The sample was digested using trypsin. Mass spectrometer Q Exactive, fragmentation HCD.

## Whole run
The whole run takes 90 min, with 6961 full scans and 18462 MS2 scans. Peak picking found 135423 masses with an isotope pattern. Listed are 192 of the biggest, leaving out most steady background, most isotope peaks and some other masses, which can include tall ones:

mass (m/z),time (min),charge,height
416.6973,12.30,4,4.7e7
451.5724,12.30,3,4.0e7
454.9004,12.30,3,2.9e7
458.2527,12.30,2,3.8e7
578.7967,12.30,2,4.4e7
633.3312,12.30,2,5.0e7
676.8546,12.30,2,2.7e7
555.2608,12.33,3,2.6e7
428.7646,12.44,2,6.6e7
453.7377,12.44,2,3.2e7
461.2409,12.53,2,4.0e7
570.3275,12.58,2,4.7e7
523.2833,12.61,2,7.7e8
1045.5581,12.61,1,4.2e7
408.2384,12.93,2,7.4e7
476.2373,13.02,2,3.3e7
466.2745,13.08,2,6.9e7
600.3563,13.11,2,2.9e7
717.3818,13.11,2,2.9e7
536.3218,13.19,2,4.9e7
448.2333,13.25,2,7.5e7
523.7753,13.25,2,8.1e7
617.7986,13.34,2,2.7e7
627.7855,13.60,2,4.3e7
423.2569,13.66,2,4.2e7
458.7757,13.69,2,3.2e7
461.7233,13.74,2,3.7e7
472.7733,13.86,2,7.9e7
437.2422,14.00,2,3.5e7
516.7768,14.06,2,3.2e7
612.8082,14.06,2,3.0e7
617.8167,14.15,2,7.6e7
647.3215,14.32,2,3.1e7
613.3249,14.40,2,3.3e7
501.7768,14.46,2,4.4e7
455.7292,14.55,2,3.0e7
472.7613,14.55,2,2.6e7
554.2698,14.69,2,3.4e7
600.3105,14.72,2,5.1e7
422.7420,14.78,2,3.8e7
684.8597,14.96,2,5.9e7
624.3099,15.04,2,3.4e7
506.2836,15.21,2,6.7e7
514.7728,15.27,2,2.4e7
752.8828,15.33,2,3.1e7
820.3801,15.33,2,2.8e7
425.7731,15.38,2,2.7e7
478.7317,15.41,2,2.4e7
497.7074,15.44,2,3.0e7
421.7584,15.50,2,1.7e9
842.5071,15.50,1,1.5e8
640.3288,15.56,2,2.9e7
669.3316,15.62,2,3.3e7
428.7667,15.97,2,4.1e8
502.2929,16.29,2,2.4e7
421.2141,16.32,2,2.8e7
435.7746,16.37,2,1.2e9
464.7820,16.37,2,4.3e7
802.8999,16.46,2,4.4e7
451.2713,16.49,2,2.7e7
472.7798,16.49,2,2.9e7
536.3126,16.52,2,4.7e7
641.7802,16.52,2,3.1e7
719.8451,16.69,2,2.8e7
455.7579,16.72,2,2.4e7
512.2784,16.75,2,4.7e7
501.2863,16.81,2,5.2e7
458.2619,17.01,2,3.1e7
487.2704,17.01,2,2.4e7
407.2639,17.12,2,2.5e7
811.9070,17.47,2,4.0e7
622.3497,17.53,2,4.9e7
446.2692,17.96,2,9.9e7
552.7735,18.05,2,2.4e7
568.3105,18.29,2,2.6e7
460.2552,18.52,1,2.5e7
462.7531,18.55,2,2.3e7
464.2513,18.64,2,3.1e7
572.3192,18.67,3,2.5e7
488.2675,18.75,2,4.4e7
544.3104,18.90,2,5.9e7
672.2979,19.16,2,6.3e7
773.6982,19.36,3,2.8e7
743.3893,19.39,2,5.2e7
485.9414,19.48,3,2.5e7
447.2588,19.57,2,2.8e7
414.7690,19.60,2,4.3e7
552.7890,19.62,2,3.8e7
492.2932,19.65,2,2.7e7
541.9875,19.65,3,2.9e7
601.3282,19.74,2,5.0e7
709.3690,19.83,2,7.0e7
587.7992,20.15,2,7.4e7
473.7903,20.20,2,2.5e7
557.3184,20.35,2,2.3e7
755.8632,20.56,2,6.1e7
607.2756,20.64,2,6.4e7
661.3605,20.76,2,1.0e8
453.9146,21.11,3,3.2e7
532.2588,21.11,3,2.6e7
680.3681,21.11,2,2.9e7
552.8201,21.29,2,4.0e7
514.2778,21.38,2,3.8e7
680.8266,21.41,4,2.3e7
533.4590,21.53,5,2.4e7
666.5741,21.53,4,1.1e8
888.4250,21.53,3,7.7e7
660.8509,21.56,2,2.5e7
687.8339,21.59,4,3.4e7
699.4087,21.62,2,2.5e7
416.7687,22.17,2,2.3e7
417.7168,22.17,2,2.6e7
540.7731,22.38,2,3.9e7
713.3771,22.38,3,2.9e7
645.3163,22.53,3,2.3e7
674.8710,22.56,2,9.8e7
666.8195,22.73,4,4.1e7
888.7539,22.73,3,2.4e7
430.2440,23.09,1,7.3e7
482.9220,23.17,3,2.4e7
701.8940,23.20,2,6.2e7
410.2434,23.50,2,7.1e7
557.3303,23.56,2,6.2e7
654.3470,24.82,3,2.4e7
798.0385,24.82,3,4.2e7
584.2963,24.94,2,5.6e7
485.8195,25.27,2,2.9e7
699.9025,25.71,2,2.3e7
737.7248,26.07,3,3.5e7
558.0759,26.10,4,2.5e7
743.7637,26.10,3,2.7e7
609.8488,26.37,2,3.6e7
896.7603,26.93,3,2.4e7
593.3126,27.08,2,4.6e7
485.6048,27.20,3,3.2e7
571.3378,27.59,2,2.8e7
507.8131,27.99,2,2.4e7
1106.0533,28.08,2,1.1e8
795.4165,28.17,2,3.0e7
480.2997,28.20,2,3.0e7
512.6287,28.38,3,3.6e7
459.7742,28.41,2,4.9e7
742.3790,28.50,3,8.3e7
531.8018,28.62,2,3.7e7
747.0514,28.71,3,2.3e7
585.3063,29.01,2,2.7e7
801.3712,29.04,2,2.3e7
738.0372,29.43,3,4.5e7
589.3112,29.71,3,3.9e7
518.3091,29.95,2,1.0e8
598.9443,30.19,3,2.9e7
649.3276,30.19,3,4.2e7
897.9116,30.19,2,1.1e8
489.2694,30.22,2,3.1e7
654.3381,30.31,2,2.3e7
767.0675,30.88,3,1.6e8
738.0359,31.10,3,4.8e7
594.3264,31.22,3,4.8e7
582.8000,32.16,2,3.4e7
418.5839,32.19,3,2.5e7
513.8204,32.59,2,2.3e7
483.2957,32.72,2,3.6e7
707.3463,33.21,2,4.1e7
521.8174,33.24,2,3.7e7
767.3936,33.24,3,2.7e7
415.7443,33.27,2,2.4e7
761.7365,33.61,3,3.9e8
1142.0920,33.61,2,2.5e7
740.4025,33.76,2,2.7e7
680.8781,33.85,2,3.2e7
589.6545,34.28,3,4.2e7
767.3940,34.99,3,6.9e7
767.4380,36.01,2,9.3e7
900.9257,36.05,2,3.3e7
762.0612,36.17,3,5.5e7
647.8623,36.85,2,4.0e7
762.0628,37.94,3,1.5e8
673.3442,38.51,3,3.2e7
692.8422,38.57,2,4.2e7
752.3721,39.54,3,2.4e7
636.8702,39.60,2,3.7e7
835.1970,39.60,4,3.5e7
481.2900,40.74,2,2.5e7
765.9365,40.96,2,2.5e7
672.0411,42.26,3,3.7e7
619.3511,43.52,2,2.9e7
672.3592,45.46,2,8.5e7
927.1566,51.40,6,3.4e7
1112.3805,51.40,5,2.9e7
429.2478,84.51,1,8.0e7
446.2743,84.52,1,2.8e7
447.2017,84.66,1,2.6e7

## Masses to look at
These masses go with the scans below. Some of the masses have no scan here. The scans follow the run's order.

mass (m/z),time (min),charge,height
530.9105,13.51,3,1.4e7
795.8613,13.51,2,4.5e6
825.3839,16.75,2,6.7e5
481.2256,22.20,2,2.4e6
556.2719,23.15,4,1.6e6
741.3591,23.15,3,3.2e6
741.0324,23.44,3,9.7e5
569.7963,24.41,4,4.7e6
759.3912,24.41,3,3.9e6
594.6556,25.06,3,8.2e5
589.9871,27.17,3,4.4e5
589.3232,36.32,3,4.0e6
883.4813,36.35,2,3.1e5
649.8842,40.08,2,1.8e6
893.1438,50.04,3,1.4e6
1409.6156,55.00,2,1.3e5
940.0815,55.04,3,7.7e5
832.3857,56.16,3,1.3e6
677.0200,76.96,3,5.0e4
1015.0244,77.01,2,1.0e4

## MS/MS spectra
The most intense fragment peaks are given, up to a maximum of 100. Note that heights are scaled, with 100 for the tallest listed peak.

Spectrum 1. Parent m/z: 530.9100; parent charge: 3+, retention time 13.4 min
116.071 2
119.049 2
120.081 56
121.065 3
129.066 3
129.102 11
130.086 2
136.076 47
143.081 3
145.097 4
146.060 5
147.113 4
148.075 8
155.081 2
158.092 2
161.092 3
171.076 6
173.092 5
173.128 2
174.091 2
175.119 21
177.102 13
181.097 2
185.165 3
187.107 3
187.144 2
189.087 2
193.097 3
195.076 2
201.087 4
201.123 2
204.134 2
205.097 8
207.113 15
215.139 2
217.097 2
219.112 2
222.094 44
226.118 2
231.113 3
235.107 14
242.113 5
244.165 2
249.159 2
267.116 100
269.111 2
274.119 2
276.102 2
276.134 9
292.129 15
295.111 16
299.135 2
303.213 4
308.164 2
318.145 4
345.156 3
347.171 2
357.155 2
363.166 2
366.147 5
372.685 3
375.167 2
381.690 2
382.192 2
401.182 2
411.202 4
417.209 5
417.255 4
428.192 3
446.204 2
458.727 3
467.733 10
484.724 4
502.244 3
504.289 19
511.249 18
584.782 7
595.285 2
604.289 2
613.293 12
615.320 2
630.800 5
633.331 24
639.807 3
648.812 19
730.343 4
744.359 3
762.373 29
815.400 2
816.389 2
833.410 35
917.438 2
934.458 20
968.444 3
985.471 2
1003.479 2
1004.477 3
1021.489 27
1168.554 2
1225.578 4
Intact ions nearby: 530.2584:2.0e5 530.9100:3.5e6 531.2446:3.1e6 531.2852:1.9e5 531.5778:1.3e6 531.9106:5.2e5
Fragment assignments:
mz,ion
175.12,y1 +R
303.21,y2 +K
417.26,y3 +N
504.29,y4 +S
633.33,y5 +E
762.37,y6 +E
381.69,y6 2+
833.41,y7 +A
417.21,y7 2+
934.46,y8 +T
467.73,y8 2+
1021.49,y9 +S
511.25,y9 2+
1168.55,y10 +F
584.78,y10 2+
1225.58,y11 +G
613.29,y11 2+
648.81,y12 2+ +A
730.34,y13 2+ +Y
295.11,b2 +MY
366.15,b3 +A
158.09,y1-NH3
615.32,y5-H2O
308.16,y5-H2O 2+
744.36,y6-H2O
372.69,y6-H2O 2+
815.40,y7-H2O
816.39,y7-NH3
917.44,y8-NH3
458.73,y8-H2O 2+
1003.48,y9-H2O
502.24,y9-H2O 2+
604.29,y11-H2O 2+
639.81,y12-H2O 2+
267.12,a2
129.07,AG internal
145.10,TA-CO internal
155.08,TA-H2O internal
161.09,ST-CO internal
171.08,ST-H2O internal
173.09,TA internal
177.10,GF-CO internal
189.09,ST internal
201.09,AE internal
205.10,GF internal
207.11,YA-CO internal
235.11,YA internal
276.13,AGF internal
292.13,YAG internal
363.17,AGFS internal
120.08,Imm-F
136.08,Imm-Y
1004.48,y9-H2O iso1
Candidate sequences:
1) MYAGFSTAEESNKR | 90%

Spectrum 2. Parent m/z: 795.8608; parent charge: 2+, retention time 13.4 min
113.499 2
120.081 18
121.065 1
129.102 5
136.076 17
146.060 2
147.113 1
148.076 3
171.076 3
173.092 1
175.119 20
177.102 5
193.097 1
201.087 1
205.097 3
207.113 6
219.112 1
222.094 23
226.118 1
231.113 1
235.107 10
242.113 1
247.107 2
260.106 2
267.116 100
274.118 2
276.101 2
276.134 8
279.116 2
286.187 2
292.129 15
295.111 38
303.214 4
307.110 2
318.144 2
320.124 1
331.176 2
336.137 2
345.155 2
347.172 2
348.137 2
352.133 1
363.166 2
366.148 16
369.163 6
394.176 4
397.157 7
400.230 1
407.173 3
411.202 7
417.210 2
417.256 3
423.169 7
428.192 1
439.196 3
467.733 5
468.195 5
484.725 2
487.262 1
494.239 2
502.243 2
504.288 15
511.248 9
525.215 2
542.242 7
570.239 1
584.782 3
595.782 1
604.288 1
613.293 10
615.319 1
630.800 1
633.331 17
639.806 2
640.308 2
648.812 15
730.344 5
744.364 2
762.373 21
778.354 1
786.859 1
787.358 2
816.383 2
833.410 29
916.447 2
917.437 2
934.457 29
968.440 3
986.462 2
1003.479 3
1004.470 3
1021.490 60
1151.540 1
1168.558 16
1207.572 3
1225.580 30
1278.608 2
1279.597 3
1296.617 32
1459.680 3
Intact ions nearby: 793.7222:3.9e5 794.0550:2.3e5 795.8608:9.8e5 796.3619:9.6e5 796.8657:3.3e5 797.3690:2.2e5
The same neutral mass as scan 1, in a different charge state and at about the same time. Recurring here: that scan's y9, y9 2+, y10, y10 2+, y11, y11 2+, y12 2+ and y13 2+.
Fragment assignments:
mz,ion
175.12,y1 +R
303.21,y2 +K
417.26,y3 +N
504.29,y4 +S
633.33,y5 +E
762.37,y6 +E
833.41,y7 +A
417.21,y7 2+
934.46,y8 +T
467.73,y8 2+
1021.49,y9 +S
511.25,y9 2+
1168.56,y10 +F
584.78,y10 2+
1225.58,y11 +G
613.29,y11 2+
1296.62,y12 +A
648.81,y12 2+
1459.68,y13 +Y
730.34,y13 2+
295.11,b2 +MY
366.15,b3 +A
423.17,b4 +G
570.24,b5 +F
286.19,y2-NH3
400.23,y3-NH3
487.26,y4-NH3
615.32,y5-H2O
744.36,y6-H2O
816.38,y7-NH3
916.45,y8-H2O
917.44,y8-NH3
1003.48,y9-H2O
1004.47,y9-NH3
502.24,y9-H2O 2+
1151.54,y10-NH3
1207.57,y11-H2O
604.29,y11-H2O 2+
1278.61,y12-H2O
1279.60,y12-NH3
639.81,y12-H2O 2+
348.14,b3-H2O
267.12,a2
542.24,a5
786.86,precursor-H2O 2+
173.09,TA internal
177.10,GF-CO internal
201.09,AE internal
205.10,GF internal
207.11,YA-CO internal
235.11,YA internal
276.13,AGF internal
292.13,YAG internal
363.17,AGFS internal
439.20,YAGF internal
120.08,Imm-F
136.08,Imm-Y
640.31,y12-H2O 2+ iso1
787.36,precursor-H2O 2+ iso1
Candidate sequences:
1) MYAGFSTAEESNKR | 90%

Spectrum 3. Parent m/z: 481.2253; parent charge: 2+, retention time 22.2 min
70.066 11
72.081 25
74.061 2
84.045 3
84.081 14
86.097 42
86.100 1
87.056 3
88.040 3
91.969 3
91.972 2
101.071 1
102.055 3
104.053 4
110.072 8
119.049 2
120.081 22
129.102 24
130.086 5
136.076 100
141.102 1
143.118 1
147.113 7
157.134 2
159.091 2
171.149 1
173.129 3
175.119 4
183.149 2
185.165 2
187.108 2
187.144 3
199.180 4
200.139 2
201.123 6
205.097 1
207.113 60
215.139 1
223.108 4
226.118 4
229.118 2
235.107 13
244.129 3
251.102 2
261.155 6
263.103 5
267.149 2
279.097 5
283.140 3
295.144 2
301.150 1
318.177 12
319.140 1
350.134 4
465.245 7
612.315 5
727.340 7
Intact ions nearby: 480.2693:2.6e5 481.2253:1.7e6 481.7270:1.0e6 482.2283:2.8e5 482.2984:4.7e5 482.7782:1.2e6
Fragment assignments:
mz,ion
147.11,y1 +K
261.16,y2 +N
318.18,y3 +G
465.25,y4 +F
612.32,y5 +F
727.34,y6 +D
235.11,b2 +AY
350.13,b3 +D
129.10,y1-H2O
130.09,y1-NH3
244.13,y2-NH3
301.15,y3-NH3
207.11,a2
205.10,FG internal
251.10,YD-CO internal
263.10,DF internal
267.15,FF-CO internal
279.10,YD internal
295.14,FF internal
319.14,FGN internal
84.08,Imm-K-NH3
87.06,Imm-N
88.04,Imm-D
120.08,Imm-F
136.08,Imm-Y
Candidate sequences:
1) AYDFFGNK | 99%

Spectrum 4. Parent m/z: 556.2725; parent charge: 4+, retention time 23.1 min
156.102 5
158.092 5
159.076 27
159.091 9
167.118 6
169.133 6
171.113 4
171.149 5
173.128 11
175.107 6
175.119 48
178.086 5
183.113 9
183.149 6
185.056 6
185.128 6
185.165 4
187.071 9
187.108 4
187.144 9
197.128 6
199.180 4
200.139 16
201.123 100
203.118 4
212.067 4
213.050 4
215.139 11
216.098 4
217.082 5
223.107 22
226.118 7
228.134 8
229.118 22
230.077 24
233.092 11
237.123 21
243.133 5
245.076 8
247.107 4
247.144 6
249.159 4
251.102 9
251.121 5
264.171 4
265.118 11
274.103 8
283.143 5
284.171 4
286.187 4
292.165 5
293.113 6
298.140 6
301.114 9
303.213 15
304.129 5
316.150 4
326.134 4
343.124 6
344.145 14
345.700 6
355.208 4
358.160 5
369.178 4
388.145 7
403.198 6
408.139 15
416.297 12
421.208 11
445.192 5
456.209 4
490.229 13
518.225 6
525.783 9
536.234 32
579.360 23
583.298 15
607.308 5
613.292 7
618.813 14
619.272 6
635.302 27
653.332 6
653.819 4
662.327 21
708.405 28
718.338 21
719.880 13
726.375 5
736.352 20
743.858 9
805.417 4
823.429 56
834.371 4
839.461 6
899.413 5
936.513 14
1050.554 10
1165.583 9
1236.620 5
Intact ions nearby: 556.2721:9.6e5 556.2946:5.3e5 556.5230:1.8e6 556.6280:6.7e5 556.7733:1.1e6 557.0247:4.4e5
Fragment assignments:
mz,ion
175.12,y1 +R
708.41,y5
823.43,y6 +D
936.51,y7 +L
1050.55,y8 +N
525.78,y8 2+
1165.58,y9 +D
583.30,y9 2+
1236.62,y10 +A
618.81,y10 2+
662.33,y11 2+ +S
743.86,y12 2+ +Y
292.17,b2 +KY
421.21,b3 +E
536.23,b4 +D
635.30,b5 +V
736.35,b6 +T
899.41,b7 +Y
158.09,y1-NH3
805.42,y6-H2O
653.82,y11-NH3 2+
403.20,b3-H2O
518.23,b4-H2O
718.34,b6-H2O
264.17,a2
607.31,a5
274.10,SAD internal
298.14,DVT-H2O internal
301.11,ADN internal
316.15,DVT internal
326.13,EDV-H2O internal
344.15,EDV internal
388.15,SADN internal
408.14,YED internal
445.19,EDVT internal
Candidate sequences:
1) KYEDVTYSADNLDKYLQ(+0.98)R | 95%

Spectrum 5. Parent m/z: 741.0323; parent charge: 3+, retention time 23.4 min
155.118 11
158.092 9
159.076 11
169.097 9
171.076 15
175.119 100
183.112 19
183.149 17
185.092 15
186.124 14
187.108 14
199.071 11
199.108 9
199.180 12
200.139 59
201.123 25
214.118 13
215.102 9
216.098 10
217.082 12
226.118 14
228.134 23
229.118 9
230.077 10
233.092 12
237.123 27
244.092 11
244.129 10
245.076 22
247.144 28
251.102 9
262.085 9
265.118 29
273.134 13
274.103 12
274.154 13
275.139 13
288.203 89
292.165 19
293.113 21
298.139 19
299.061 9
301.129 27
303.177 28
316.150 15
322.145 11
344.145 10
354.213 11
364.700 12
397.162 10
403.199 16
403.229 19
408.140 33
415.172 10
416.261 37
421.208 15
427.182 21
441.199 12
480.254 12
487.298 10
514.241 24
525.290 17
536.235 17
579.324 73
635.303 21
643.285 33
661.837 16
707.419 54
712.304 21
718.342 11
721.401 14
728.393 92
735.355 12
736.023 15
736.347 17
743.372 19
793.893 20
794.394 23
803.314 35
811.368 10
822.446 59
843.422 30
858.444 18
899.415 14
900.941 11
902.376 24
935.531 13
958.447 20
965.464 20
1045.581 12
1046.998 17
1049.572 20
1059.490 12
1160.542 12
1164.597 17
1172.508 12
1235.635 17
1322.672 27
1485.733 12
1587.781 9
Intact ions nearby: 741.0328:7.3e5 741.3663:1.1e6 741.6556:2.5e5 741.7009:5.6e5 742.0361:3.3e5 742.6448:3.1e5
Against scan 4, this peptide measures about 0.99 Da lighter. Shared peaks include that scan's b2, b3, b4, b5, b6, b7 and y1. Moved by the same mass, divided by the ion's charge: scan 4's y5 to 707.42, y6 to 822.45, y7 to 935.53, y8 to 1049.57, y8 2+ to 525.29.
Fragment assignments:
mz,ion
175.12,y1 +R
303.18,y2 +Q
416.26,y3 +L
579.32,y4 +Y
707.42,y5 +K
354.21,y5 2+
822.45,y6 +D
935.53,y7 +L
1049.57,y8 +N
525.29,y8 2+
1164.60,y9 +D
1235.64,y10 +A
1322.67,y11 +S
661.84,y11 2+
1485.73,y12 +Y
743.37,y12 2+
793.89,y13 2+ +T
843.42,y14 2+ +V
900.94,y15 2+ +D
965.46,y16 2+ +E
1047.00,y17 2+ +Y
292.17,b2 +KY
421.21,b3 +E
536.24,b4 +D
635.30,b5 +V
736.35,b6 +T
899.42,b7 +Y
1172.51,b10 +SAD
158.09,y1-NH3
274.15,b2-H2O
275.14,b2-NH3
403.20,b3-H2O
718.34,b6-H2O
735.36,precursor-NH3 3+
159.08,SA internal
183.11,VT-H2O internal
187.11,DV-CO internal
200.14,NL-CO internal
201.12,VT internal
215.10,DV internal
217.08,ED-CO internal
228.13,NL internal
229.12,LD internal
230.08,DN internal
233.09,YS-H2O internal
237.12,TY-CO internal
244.13,DK internal
245.08,ED internal
251.10,YS internal
265.12,TY internal
274.10,SAD internal
293.11,YE internal
298.14,DVT-H2O internal
316.15,DVT internal
344.15,EDV internal
408.14,YED internal
794.39,y13 2+ iso1
Candidate sequences:
1) KYEDVTYSADNLDKYLQR | 99%

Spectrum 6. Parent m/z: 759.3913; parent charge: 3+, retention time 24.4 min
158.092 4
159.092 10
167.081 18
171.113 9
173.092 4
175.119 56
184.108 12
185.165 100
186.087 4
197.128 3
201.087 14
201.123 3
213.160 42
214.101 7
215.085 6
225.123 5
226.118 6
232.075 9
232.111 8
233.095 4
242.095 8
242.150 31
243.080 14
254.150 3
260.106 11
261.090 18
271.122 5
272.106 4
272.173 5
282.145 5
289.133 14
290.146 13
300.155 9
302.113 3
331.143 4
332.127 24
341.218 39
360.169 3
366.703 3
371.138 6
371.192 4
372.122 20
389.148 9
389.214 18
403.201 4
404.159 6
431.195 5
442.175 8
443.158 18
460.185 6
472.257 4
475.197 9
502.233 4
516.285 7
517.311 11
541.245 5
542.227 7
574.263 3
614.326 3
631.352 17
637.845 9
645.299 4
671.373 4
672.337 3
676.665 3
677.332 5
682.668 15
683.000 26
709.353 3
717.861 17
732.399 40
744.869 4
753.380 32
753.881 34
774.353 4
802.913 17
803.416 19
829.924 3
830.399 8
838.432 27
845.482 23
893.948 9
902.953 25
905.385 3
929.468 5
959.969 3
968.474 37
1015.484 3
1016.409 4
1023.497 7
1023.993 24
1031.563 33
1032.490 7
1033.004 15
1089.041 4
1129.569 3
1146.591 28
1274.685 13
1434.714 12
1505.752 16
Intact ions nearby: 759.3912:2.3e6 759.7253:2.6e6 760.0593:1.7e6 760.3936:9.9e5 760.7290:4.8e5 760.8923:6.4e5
Fragment assignments:
mz,ion
175.12,y1 +R
290.15,y2 +D
389.21,y3 +V
517.31,y4 +K
631.35,y5 +N
732.40,y6 +T
366.70,y6 2+
845.48,y7 +L
1031.56,y8 +W
516.29,y8 2+
1146.59,y9 +D
1274.69,y10 +K
637.85,y10 2+
1434.71,y11 +C(+57.02)
717.86,y11 2+
1505.75,y12 +A
753.38,y12 2+
802.91,y13 2+ +V
838.43,y14 2+ +A
902.95,y15 2+ +E
968.47,y16 2+ +M
1089.04,y18 2+ +LQ
213.16,b2 +VL
341.22,b3 +Q
472.26,b4 +M
672.34,b6 +EA
158.09,y1-NH3
614.33,y5-NH3
1129.57,y9-NH3
709.35,y11-NH3 2+
744.87,y12-NH3 2+
829.92,y14-NH3 2+
893.95,y15-H2O 2+
959.97,y16-NH3 2+
1023.50,y17-H2O 2+
1023.99,y17-NH3 2+
185.17,a2
171.11,AV internal
173.09,EA-CO internal
201.09,EA internal
232.08,AC(+57.02) internal
232.11,QM-CO internal
233.10,ME-CO internal
242.15,LQ internal
243.08,ME-H2O internal
260.11,QM internal
261.09,ME internal
282.15,EAV-H2O internal
289.13,C(+57.02)K internal
300.16,EAV internal
302.11,DW internal
331.14,VAC(+57.02) internal
332.13,MEA internal
360.17,AC(+57.02)K internal
371.14,QME-H2O internal
371.19,EAVA internal
389.15,QME internal
404.16,C(+57.02)KD internal
431.20,MEAV internal
460.19,QMEA internal
475.20,AC(+57.02)KD internal
502.23,LQME internal
159.09,Imm-W
753.88,y12 2+ iso1
803.42,y13 2+ iso1
Candidate sequences:
1) VLQMEAVAC(+57.02)KDWLTNKVDR | 99%

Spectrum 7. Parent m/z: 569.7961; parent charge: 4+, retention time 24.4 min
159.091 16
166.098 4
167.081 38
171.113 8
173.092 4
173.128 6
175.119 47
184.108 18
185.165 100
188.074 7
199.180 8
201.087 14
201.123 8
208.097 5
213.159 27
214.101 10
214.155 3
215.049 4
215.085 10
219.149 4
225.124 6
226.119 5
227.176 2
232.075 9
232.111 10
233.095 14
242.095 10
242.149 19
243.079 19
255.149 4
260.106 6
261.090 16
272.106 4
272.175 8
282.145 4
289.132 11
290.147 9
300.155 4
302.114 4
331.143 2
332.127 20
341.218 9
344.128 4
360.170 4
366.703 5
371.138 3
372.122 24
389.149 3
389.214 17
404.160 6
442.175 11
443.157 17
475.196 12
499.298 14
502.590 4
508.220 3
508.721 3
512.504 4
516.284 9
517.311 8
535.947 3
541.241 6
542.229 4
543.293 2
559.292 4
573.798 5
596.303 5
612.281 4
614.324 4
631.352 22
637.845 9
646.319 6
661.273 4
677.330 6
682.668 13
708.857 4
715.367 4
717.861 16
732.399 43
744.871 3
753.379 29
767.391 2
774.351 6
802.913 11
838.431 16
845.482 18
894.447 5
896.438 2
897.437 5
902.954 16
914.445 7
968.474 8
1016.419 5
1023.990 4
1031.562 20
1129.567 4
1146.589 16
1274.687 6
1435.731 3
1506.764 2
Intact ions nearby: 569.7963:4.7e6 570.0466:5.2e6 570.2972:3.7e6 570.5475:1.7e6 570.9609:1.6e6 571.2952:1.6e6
Same neutral mass as scan 6, in a different charge state and at about the same time. Recurring here: that scan's y10, y10 2+, y11 2+, y12 2+, y13 2+, y14 2+, y15 2+ and y16 2+.
Fragment assignments:
mz,ion
175.12,y1 +R
290.15,y2 +D
389.21,y3 +V
517.31,y4 +K
631.35,y5 +N
732.40,y6 +T
366.70,y6 2+
845.48,y7 +L
1031.56,y8 +W
516.28,y8 2+
1146.59,y9 +D
573.80,y9 2+
1274.69,y10 +K
637.85,y10 2+
717.86,y11 2+ +C(+57.02)
753.38,y12 2+ +A
502.59,y12 3+
802.91,y13 2+ +V
838.43,y14 2+ +A
559.29,y14 3+
902.95,y15 2+ +E
968.47,y16 2+ +M
213.16,b2 +VL
341.22,b3 +Q
499.30,y4-H2O
614.32,y5-NH3
715.37,y6-NH3
1129.57,y9-NH3
708.86,y11-H2O 2+
744.87,y12-NH3 2+
894.45,y15-NH3 2+
1023.99,y17-NH3 2+
185.17,a2
171.11,AV internal
173.09,EA-CO internal
201.09,EA internal
214.16,LQ-CO internal
232.08,AC(+57.02) internal
232.11,QM-CO internal
233.10,ME-CO internal
242.15,LQ internal
243.08,ME-H2O internal
260.11,QM internal
261.09,ME internal
282.15,EAV-H2O internal
289.13,C(+57.02)K internal
300.16,EAV internal
302.11,DW internal
331.14,VAC(+57.02) internal
332.13,MEA internal
360.17,AC(+57.02)K internal
371.14,QME-H2O internal
389.15,QME internal
404.16,C(+57.02)KD internal
475.20,AC(+57.02)KD internal
543.29,KDWL internal
159.09,Imm-W
Candidate sequences:
1) VLQMEAVAC(+57.02)KDWLTNKVDR | 99%

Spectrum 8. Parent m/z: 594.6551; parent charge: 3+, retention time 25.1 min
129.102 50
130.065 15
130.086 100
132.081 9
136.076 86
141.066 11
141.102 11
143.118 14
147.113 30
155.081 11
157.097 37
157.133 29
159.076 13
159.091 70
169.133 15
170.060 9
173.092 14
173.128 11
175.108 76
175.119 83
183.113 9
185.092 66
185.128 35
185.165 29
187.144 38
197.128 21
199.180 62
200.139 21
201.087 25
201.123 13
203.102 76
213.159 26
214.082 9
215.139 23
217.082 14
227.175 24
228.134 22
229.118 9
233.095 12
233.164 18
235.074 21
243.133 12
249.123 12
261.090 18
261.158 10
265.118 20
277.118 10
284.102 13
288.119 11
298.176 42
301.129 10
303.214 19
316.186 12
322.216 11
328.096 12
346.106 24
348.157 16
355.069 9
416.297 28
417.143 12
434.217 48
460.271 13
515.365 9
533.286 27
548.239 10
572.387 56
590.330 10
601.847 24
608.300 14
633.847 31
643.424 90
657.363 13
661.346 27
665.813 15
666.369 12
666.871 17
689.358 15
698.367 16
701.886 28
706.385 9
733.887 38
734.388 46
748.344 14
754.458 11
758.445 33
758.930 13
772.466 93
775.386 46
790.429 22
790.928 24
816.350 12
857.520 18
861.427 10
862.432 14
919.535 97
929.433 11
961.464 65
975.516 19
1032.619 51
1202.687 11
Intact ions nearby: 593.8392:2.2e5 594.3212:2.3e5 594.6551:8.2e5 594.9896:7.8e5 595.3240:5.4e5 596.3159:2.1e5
Fragment assignments:
mz,ion
175.12,y1 +R
303.21,y2 +K
416.30,y3 +I
515.37,y4 +V
572.39,y5 +G
643.42,y6 +A
322.22,y6 2+
772.47,y7 +E
919.54,y8 +F
460.27,y8 2+
1032.62,y9 +L
590.33,y10 2+ +M(+15.99)
633.85,y11 2+ +S
698.37,y12 2+ +E
733.89,y13 2+ +A
790.43,y14 2+ +L
203.10,b2 +TT
316.19,b3 +L
200.14,y3-NH3 2+
754.46,y7-H2O
1202.69,y11-CH4SO
601.85,y11-CH4SO 2+
666.37,y12-CH4SO 2+
689.36,y12-H2O 2+
701.89,y13-CH4SO 2+
185.09,b2-H2O
298.18,b3-H2O
175.11,a2
228.13,AGV internal
288.12,AES internal
348.16,SM(+15.99)L internal
666.87,y12-CH4SO 2+ iso1
734.39,y13 2+ iso1
790.93,y14 2+ iso1
Candidate sequences:
1) TTLAESM(+15.99)LFEAGVIKR | 99%

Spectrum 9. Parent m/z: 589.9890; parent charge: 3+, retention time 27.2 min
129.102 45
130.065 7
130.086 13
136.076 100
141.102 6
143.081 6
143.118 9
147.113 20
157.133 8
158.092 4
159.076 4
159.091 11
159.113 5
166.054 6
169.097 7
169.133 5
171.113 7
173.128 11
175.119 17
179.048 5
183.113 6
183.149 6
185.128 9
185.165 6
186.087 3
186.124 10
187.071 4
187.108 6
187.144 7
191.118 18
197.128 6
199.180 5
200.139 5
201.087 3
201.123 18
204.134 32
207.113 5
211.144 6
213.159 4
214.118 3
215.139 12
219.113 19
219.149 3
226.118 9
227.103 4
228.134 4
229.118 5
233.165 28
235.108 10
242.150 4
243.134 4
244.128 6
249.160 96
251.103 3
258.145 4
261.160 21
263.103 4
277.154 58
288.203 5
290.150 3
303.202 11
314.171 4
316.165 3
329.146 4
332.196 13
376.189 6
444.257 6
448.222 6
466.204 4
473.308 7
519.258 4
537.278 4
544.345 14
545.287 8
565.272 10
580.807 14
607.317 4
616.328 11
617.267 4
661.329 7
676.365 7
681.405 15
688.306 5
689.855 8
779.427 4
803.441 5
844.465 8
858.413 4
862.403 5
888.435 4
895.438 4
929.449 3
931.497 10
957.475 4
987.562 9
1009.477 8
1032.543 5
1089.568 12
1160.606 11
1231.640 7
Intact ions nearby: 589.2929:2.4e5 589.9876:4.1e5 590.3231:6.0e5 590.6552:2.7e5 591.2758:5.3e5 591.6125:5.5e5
Fragment assignments:
mz,ion
147.11,y1 +K
204.13,y2 +G
303.20,y3 +V
473.31,y5 +GL
544.35,y6 +A
681.41,y7 +H
844.47,y8 +Y
931.50,y9 +S
1032.54,y10 +T
1089.57,y11 +G
545.29,y11 2+
1160.61,y12 +A
580.81,y12 2+
1231.64,y13 +A
616.33,y13 2+
689.86,y14 2+ +F
277.15,b2 +LY
129.10,y1-H2O
130.09,y1-NH3
186.12,y2-H2O
187.11,y2-NH3
607.32,y13-H2O 2+
249.16,a2
143.08,AA internal
143.12,GL-CO internal
159.08,GT internal
171.11,GL internal
185.17,LV-CO internal
191.12,FA-CO internal
213.16,LV internal
219.11,FA internal
233.17,IF-CO internal
242.15,AGL internal
251.10,SY internal
261.16,IF internal
290.15,FAA internal
332.20,IFA internal
136.08,Imm-Y
Candidate sequences:
1) LYIFAAGTSYHAGLVGK | 99%

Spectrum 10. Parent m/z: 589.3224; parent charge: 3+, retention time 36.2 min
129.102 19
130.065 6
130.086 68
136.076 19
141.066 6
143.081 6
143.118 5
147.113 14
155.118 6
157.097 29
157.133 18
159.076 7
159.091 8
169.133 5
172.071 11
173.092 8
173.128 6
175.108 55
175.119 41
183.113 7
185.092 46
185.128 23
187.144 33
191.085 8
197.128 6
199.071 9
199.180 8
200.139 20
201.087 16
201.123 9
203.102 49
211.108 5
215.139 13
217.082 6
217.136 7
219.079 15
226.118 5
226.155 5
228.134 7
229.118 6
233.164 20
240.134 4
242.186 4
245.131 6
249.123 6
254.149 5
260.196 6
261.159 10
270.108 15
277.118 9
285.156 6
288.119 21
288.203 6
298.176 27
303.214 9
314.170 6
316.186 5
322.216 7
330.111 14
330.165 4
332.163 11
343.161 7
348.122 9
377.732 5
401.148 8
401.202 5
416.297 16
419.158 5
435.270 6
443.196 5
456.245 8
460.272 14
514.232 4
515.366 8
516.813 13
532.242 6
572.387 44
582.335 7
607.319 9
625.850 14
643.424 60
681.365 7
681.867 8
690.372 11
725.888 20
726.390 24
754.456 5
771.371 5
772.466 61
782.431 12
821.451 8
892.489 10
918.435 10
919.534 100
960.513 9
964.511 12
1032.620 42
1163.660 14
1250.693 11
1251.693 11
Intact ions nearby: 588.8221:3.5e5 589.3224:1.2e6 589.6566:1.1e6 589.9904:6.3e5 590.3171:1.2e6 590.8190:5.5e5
Relative to scan 8, the neutral mass is about 16.00 Da lighter. The peaks in common include scan 8's y4, y5, y6, y6 2+, y7, y8, y8 2+ and y9. Shifted by that mass, divided by the ion's charge: scan 8's y10 2+ to 582.34, y11 2+ to 625.85, y12 2+ to 690.37, y13 2+ to 725.89, y14 2+ to 782.43.
Fragment assignments:
mz,ion
175.12,y1 +R
303.21,y2 +K
416.30,y3 +I
515.37,y4 +V
572.39,y5 +G
643.42,y6 +A
322.22,y6 2+
772.47,y7 +E
919.53,y8 +F
460.27,y8 2+
1032.62,y9 +L
516.81,y9 2+
1163.66,y10 +M
582.34,y10 2+
1250.69,y11 +S
625.85,y11 2+
690.37,y12 2+ +E
725.89,y13 2+ +A
782.43,y14 2+ +L
203.10,b2 +TT
316.19,b3 +L
200.14,y3-NH3 2+
754.46,y7-H2O
377.73,y7-H2O 2+
681.37,y12-H2O 2+
185.09,b2-H2O
298.18,b3-H2O
175.11,a2
129.10,GV-CO internal
157.10,GV internal
157.13,LA-CO internal
173.09,AE-CO internal
185.13,LA internal
187.14,TL-CO internal
191.09,SM-CO internal
197.13,TL-H2O internal
199.07,ES-H2O internal
201.09,AE internal
215.14,TL internal
217.08,ES internal
217.14,ML-CO internal
219.08,SM internal
228.13,AGV internal
233.16,LF-CO internal
242.19,IK internal
245.13,ML internal
249.12,FE-CO internal
261.16,LF internal
270.11,AES-H2O internal
277.12,FE internal
288.12,AES internal
314.17,LAE internal
330.11,ESM-H2O internal
332.16,SML internal
348.12,ESM internal
401.20,LAES internal
419.16,AESM internal
681.87,y12-H2O 2+ iso1
726.39,y13 2+ iso1
1251.69,y11 iso1
Candidate sequences:
1) TTLAESMLFEAGVIKR | 99%

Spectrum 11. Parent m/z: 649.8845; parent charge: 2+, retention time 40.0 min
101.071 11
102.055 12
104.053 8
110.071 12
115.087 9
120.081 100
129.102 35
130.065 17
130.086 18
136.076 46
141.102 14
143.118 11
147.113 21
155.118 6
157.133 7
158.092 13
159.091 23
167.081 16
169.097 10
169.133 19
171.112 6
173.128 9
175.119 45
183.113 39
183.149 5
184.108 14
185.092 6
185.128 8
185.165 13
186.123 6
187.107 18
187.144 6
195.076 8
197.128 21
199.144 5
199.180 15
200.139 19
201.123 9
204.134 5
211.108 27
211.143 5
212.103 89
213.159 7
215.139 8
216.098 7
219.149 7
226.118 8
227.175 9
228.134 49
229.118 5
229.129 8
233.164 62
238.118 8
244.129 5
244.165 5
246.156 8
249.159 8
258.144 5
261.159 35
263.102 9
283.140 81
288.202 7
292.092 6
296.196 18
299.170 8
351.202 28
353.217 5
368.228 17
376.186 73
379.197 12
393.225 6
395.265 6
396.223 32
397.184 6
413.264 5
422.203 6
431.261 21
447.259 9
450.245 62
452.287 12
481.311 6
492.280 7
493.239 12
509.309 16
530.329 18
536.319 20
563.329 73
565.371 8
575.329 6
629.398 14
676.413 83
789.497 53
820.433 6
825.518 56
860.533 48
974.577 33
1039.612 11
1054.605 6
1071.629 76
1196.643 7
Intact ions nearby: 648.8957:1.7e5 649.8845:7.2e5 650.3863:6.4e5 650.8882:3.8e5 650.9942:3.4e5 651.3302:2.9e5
Fragment assignments:
mz,ion
246.16,y2 +GR(+14.02)
393.23,y3 +F
450.25,y4 +G
563.33,y5 +I
676.41,y6 +L
789.50,y7 +L
860.53,y8 +A
974.58,y9 +N
1071.63,y10 +P
536.32,y10 2+
228.13,b2 +IN
229.13,y2-NH3
1054.61,y10-NH3
211.11,b2-NH3
422.20,b4-NH3
493.24,b5-NH3
200.14,a2
283.14,PNA internal
299.17,NAL internal
396.22,PNAL internal
397.18,NPNA internal
509.31,PNALL internal
120.08,Imm-F
Candidate sequences:
1) INPNALLIGFGR(+14.02) | 50%

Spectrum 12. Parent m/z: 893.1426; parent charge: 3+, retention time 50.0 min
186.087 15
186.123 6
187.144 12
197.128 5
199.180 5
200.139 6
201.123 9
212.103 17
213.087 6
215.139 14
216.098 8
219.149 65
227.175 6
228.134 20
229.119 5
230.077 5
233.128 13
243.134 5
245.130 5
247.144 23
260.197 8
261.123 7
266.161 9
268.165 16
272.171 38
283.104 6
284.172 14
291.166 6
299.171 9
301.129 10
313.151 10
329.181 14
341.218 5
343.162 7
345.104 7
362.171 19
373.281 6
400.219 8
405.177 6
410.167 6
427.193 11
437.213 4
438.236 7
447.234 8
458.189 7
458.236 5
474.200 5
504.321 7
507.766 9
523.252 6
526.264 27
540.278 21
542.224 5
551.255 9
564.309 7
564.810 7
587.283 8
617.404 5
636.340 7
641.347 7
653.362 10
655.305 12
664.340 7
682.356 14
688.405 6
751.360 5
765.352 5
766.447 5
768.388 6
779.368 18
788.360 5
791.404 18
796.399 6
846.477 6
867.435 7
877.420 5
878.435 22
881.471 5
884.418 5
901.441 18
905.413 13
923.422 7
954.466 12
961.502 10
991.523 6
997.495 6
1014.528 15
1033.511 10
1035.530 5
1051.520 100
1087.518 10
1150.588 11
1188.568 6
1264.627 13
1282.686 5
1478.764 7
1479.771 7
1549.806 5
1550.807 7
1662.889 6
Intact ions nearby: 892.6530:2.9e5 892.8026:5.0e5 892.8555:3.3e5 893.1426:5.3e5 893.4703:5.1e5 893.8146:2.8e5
Fragment assignments:
mz,ion
284.17,y2 +HK
447.23,y3 +Y
791.40,y7
954.47,y8 +Y
1051.52,y9 +P
526.26,y9 2+
1150.59,y10 +V
1264.63,y11 +N
1478.76,y13 +TL
1549.81,y14 +A
1662.89,y15 +L
247.14,b2 +FV
362.17,b3 +D
788.36,b7
901.44,b8 +I
1014.53,b9 +I
266.16,y2-H2O
1033.51,y9-H2O
884.42,b8-NH3
997.50,b9-NH3
219.15,a2
313.15,PNT internal
329.18,TNI internal
341.22,NII internal
400.22,ATLN internal
405.18,PYGS internal
427.19,PNTN internal
540.28,PNTNI internal
653.36,PNTNII internal
1479.77,y13 iso1
1550.81,y14 iso1
Candidate sequences:
1) FVDPNTNIILATLNVPYGSSLYHK selected as M+1 | 99%

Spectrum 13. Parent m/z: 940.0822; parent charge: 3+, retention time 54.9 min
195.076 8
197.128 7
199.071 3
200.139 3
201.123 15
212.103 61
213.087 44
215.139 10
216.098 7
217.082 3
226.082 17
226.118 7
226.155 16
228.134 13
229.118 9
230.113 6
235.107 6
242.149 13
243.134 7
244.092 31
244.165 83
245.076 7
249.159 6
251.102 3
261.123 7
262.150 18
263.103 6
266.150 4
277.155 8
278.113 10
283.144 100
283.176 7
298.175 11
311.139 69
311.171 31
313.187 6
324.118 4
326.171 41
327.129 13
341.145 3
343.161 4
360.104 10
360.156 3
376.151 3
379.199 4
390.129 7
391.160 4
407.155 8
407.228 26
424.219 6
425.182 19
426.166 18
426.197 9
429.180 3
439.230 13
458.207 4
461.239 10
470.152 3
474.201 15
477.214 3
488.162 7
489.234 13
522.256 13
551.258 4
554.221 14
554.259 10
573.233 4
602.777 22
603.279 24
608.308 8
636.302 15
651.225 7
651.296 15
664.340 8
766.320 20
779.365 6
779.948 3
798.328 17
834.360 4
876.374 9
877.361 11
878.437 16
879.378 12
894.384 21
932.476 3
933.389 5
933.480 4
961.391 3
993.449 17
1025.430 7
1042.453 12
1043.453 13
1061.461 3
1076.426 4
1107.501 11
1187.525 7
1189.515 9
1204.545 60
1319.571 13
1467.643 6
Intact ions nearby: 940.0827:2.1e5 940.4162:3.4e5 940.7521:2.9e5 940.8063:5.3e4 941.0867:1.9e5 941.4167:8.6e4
Fragment assignments: none made
Candidate sequences: no confident match

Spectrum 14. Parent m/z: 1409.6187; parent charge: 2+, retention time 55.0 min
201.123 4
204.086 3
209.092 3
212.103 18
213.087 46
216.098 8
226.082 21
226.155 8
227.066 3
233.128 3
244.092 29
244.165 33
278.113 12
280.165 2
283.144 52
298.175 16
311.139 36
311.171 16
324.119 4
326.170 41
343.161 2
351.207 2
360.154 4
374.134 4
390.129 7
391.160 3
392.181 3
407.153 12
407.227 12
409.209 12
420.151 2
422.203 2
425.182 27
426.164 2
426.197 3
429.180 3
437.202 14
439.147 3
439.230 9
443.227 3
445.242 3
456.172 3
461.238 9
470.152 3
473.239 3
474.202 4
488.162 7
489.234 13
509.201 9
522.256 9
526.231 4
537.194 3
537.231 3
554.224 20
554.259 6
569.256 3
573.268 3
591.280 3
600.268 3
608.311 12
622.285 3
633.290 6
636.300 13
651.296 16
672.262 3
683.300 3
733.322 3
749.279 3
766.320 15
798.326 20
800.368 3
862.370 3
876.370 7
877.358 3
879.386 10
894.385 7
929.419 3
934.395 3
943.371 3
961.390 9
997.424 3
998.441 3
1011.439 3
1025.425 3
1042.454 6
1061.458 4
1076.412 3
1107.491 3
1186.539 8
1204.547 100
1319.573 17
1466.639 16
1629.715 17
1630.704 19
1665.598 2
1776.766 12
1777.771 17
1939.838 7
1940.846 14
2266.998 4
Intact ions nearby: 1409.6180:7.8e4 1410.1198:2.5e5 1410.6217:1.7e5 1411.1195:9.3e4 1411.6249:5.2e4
Fragment assignments: none made
Candidate sequences: no peptide assigned

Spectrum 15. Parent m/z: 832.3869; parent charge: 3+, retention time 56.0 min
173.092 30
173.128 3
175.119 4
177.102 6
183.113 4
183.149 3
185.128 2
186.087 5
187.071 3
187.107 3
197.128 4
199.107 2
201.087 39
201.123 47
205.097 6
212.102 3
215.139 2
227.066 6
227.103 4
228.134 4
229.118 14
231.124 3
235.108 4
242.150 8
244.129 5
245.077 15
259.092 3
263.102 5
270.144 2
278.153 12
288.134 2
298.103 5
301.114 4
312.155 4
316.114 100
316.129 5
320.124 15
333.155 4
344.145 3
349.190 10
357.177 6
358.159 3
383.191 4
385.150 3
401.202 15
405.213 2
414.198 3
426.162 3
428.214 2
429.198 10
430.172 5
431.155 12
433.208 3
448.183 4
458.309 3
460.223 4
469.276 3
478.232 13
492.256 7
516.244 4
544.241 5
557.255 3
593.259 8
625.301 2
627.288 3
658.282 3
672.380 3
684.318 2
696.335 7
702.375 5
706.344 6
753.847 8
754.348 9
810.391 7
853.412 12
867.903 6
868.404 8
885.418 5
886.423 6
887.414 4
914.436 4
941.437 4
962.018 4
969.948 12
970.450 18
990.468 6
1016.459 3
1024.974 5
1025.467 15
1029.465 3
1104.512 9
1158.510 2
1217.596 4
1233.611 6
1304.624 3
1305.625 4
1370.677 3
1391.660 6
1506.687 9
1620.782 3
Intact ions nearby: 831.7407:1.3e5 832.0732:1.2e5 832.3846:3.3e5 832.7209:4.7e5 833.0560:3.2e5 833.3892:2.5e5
Fragment assignments:
mz,ion
278.15,y2 +MK
349.19,y3 +A
478.23,y4 +E
593.26,y5 +D
706.34,y6 +L
853.41,y7 +F
990.47,y8 +H
1104.51,y9 +N
1217.60,y10 +I
1304.62,y11 +S
1391.66,y12 +S
696.34,y12 2+
1506.69,y13 +D
753.85,y13 2+
810.39,y14 2+ +I
867.90,y15 2+ +D
941.44,y16 2+ +F
969.95,y17 2+ +G
201.09,b2 +AE
316.11,b3 +D
429.20,b4 +I
557.26,b5 +Q
460.22,y4-H2O
1024.97,y18-H2O 2+
1025.47,y18-NH3 2+
298.10,b3-H2O
173.09,a2
401.20,a4
173.13,SI-CO internal
177.10,GF-CO internal
183.11,SI-H2O internal
186.09,QG internal
201.12,SI internal
205.10,GF internal
227.07,ED-H2O internal
228.13,IN internal
229.12,DI internal
235.11,FD-CO internal
242.15,IQ internal
245.08,ED internal
263.10,FD internal
320.12,GFD internal
333.16,QGF internal
344.15,DID internal
357.18,DIQ internal
358.16,EDI internal
414.20,DIQG internal
433.21,GFDI internal
448.18,QGFD internal
754.35,y13 2+ iso1
868.40,y15 2+ iso1
970.45,y17 2+ iso1
1305.63,y11 iso1
Candidate sequences:
1) AEDIQGFDIDSSINHFLDEAMK | 99%

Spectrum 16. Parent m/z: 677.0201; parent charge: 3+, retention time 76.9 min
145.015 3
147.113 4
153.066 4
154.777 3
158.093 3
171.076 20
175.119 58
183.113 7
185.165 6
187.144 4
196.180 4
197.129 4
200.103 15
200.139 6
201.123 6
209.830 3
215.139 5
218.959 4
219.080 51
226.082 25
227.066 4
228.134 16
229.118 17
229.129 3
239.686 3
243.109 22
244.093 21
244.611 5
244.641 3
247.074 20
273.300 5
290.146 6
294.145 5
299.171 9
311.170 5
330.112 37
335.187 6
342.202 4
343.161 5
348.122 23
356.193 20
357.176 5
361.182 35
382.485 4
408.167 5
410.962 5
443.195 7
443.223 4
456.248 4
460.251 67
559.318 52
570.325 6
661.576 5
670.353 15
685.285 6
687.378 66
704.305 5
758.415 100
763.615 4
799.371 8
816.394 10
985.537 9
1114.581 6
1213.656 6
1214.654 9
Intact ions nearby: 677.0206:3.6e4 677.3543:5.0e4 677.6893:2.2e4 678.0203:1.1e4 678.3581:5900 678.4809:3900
Fragment assignments:
mz,ion
175.12,y1 +R
290.15,y2 +D
361.18,y3 +A
460.25,y4 +V
559.32,y5 +V
687.38,y6 +Q
758.42,y7 +A
985.54,y9 +NI
1114.58,y10 +E
1213.66,y11 +V
247.07,b2 +DM
348.12,b3 +T
816.39,b7
158.09,y1-NH3
443.22,y4-NH3
670.35,y6-NH3
335.19,y6-H2O 2+
330.11,b3-H2O
443.20,b4-H2O
799.37,b7-NH3
219.08,a2
187.14,TL-CO internal
197.13,TL-H2O internal
200.10,AQ internal
200.14,LN-CO internal
201.12,VE-CO internal
215.14,TL internal
226.08,EN-H2O internal
228.13,LN internal
229.12,VE internal
243.11,NQ internal
244.09,EN internal
299.17,NIA internal
342.20,IVE internal
343.16,VEN internal
356.19,LNQ internal
357.18,ENI internal
456.25,IVEN internal
1214.65,y11 iso1
Candidate sequences:
1) DMTLNQIVENIAQVVADR | 99%

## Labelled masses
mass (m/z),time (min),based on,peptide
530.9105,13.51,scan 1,MYAGFSTAEESNKR
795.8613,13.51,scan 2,MYAGFSTAEESNKR
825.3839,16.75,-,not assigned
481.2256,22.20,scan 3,AYDFFGNK
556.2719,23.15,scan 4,KYEDVTYSADNLDKYLQ(+0.98)R
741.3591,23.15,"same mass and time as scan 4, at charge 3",KYEDVTYSADNLDKYLQ(+0.98)R
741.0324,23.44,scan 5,KYEDVTYSADNLDKYLQR
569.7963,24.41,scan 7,VLQMEAVAC(+57.02)KDWLTNKVDR
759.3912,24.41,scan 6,VLQMEAVAC(+57.02)KDWLTNKVDR
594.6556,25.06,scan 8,TTLAESM(+15.99)LFEAGVIKR
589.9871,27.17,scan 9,LYIFAAGTSYHAGLVGK
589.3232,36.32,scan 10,TTLAESMLFEAGVIKR
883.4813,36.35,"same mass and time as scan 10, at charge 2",TTLAESMLFEAGVIKR
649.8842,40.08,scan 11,INPNALLIGFGR(+14.02) (only a guess)
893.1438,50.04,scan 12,FVDPNTNIILATLNVPYGSSLYHK selected as M+1
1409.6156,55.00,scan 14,not assigned
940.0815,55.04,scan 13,not assigned
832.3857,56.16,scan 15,AEDIQGFDIDSSINHFLDEAMK
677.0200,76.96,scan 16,DMTLNQIVENIAQVVADR
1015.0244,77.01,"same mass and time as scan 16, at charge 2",DMTLNQIVENIAQVVADR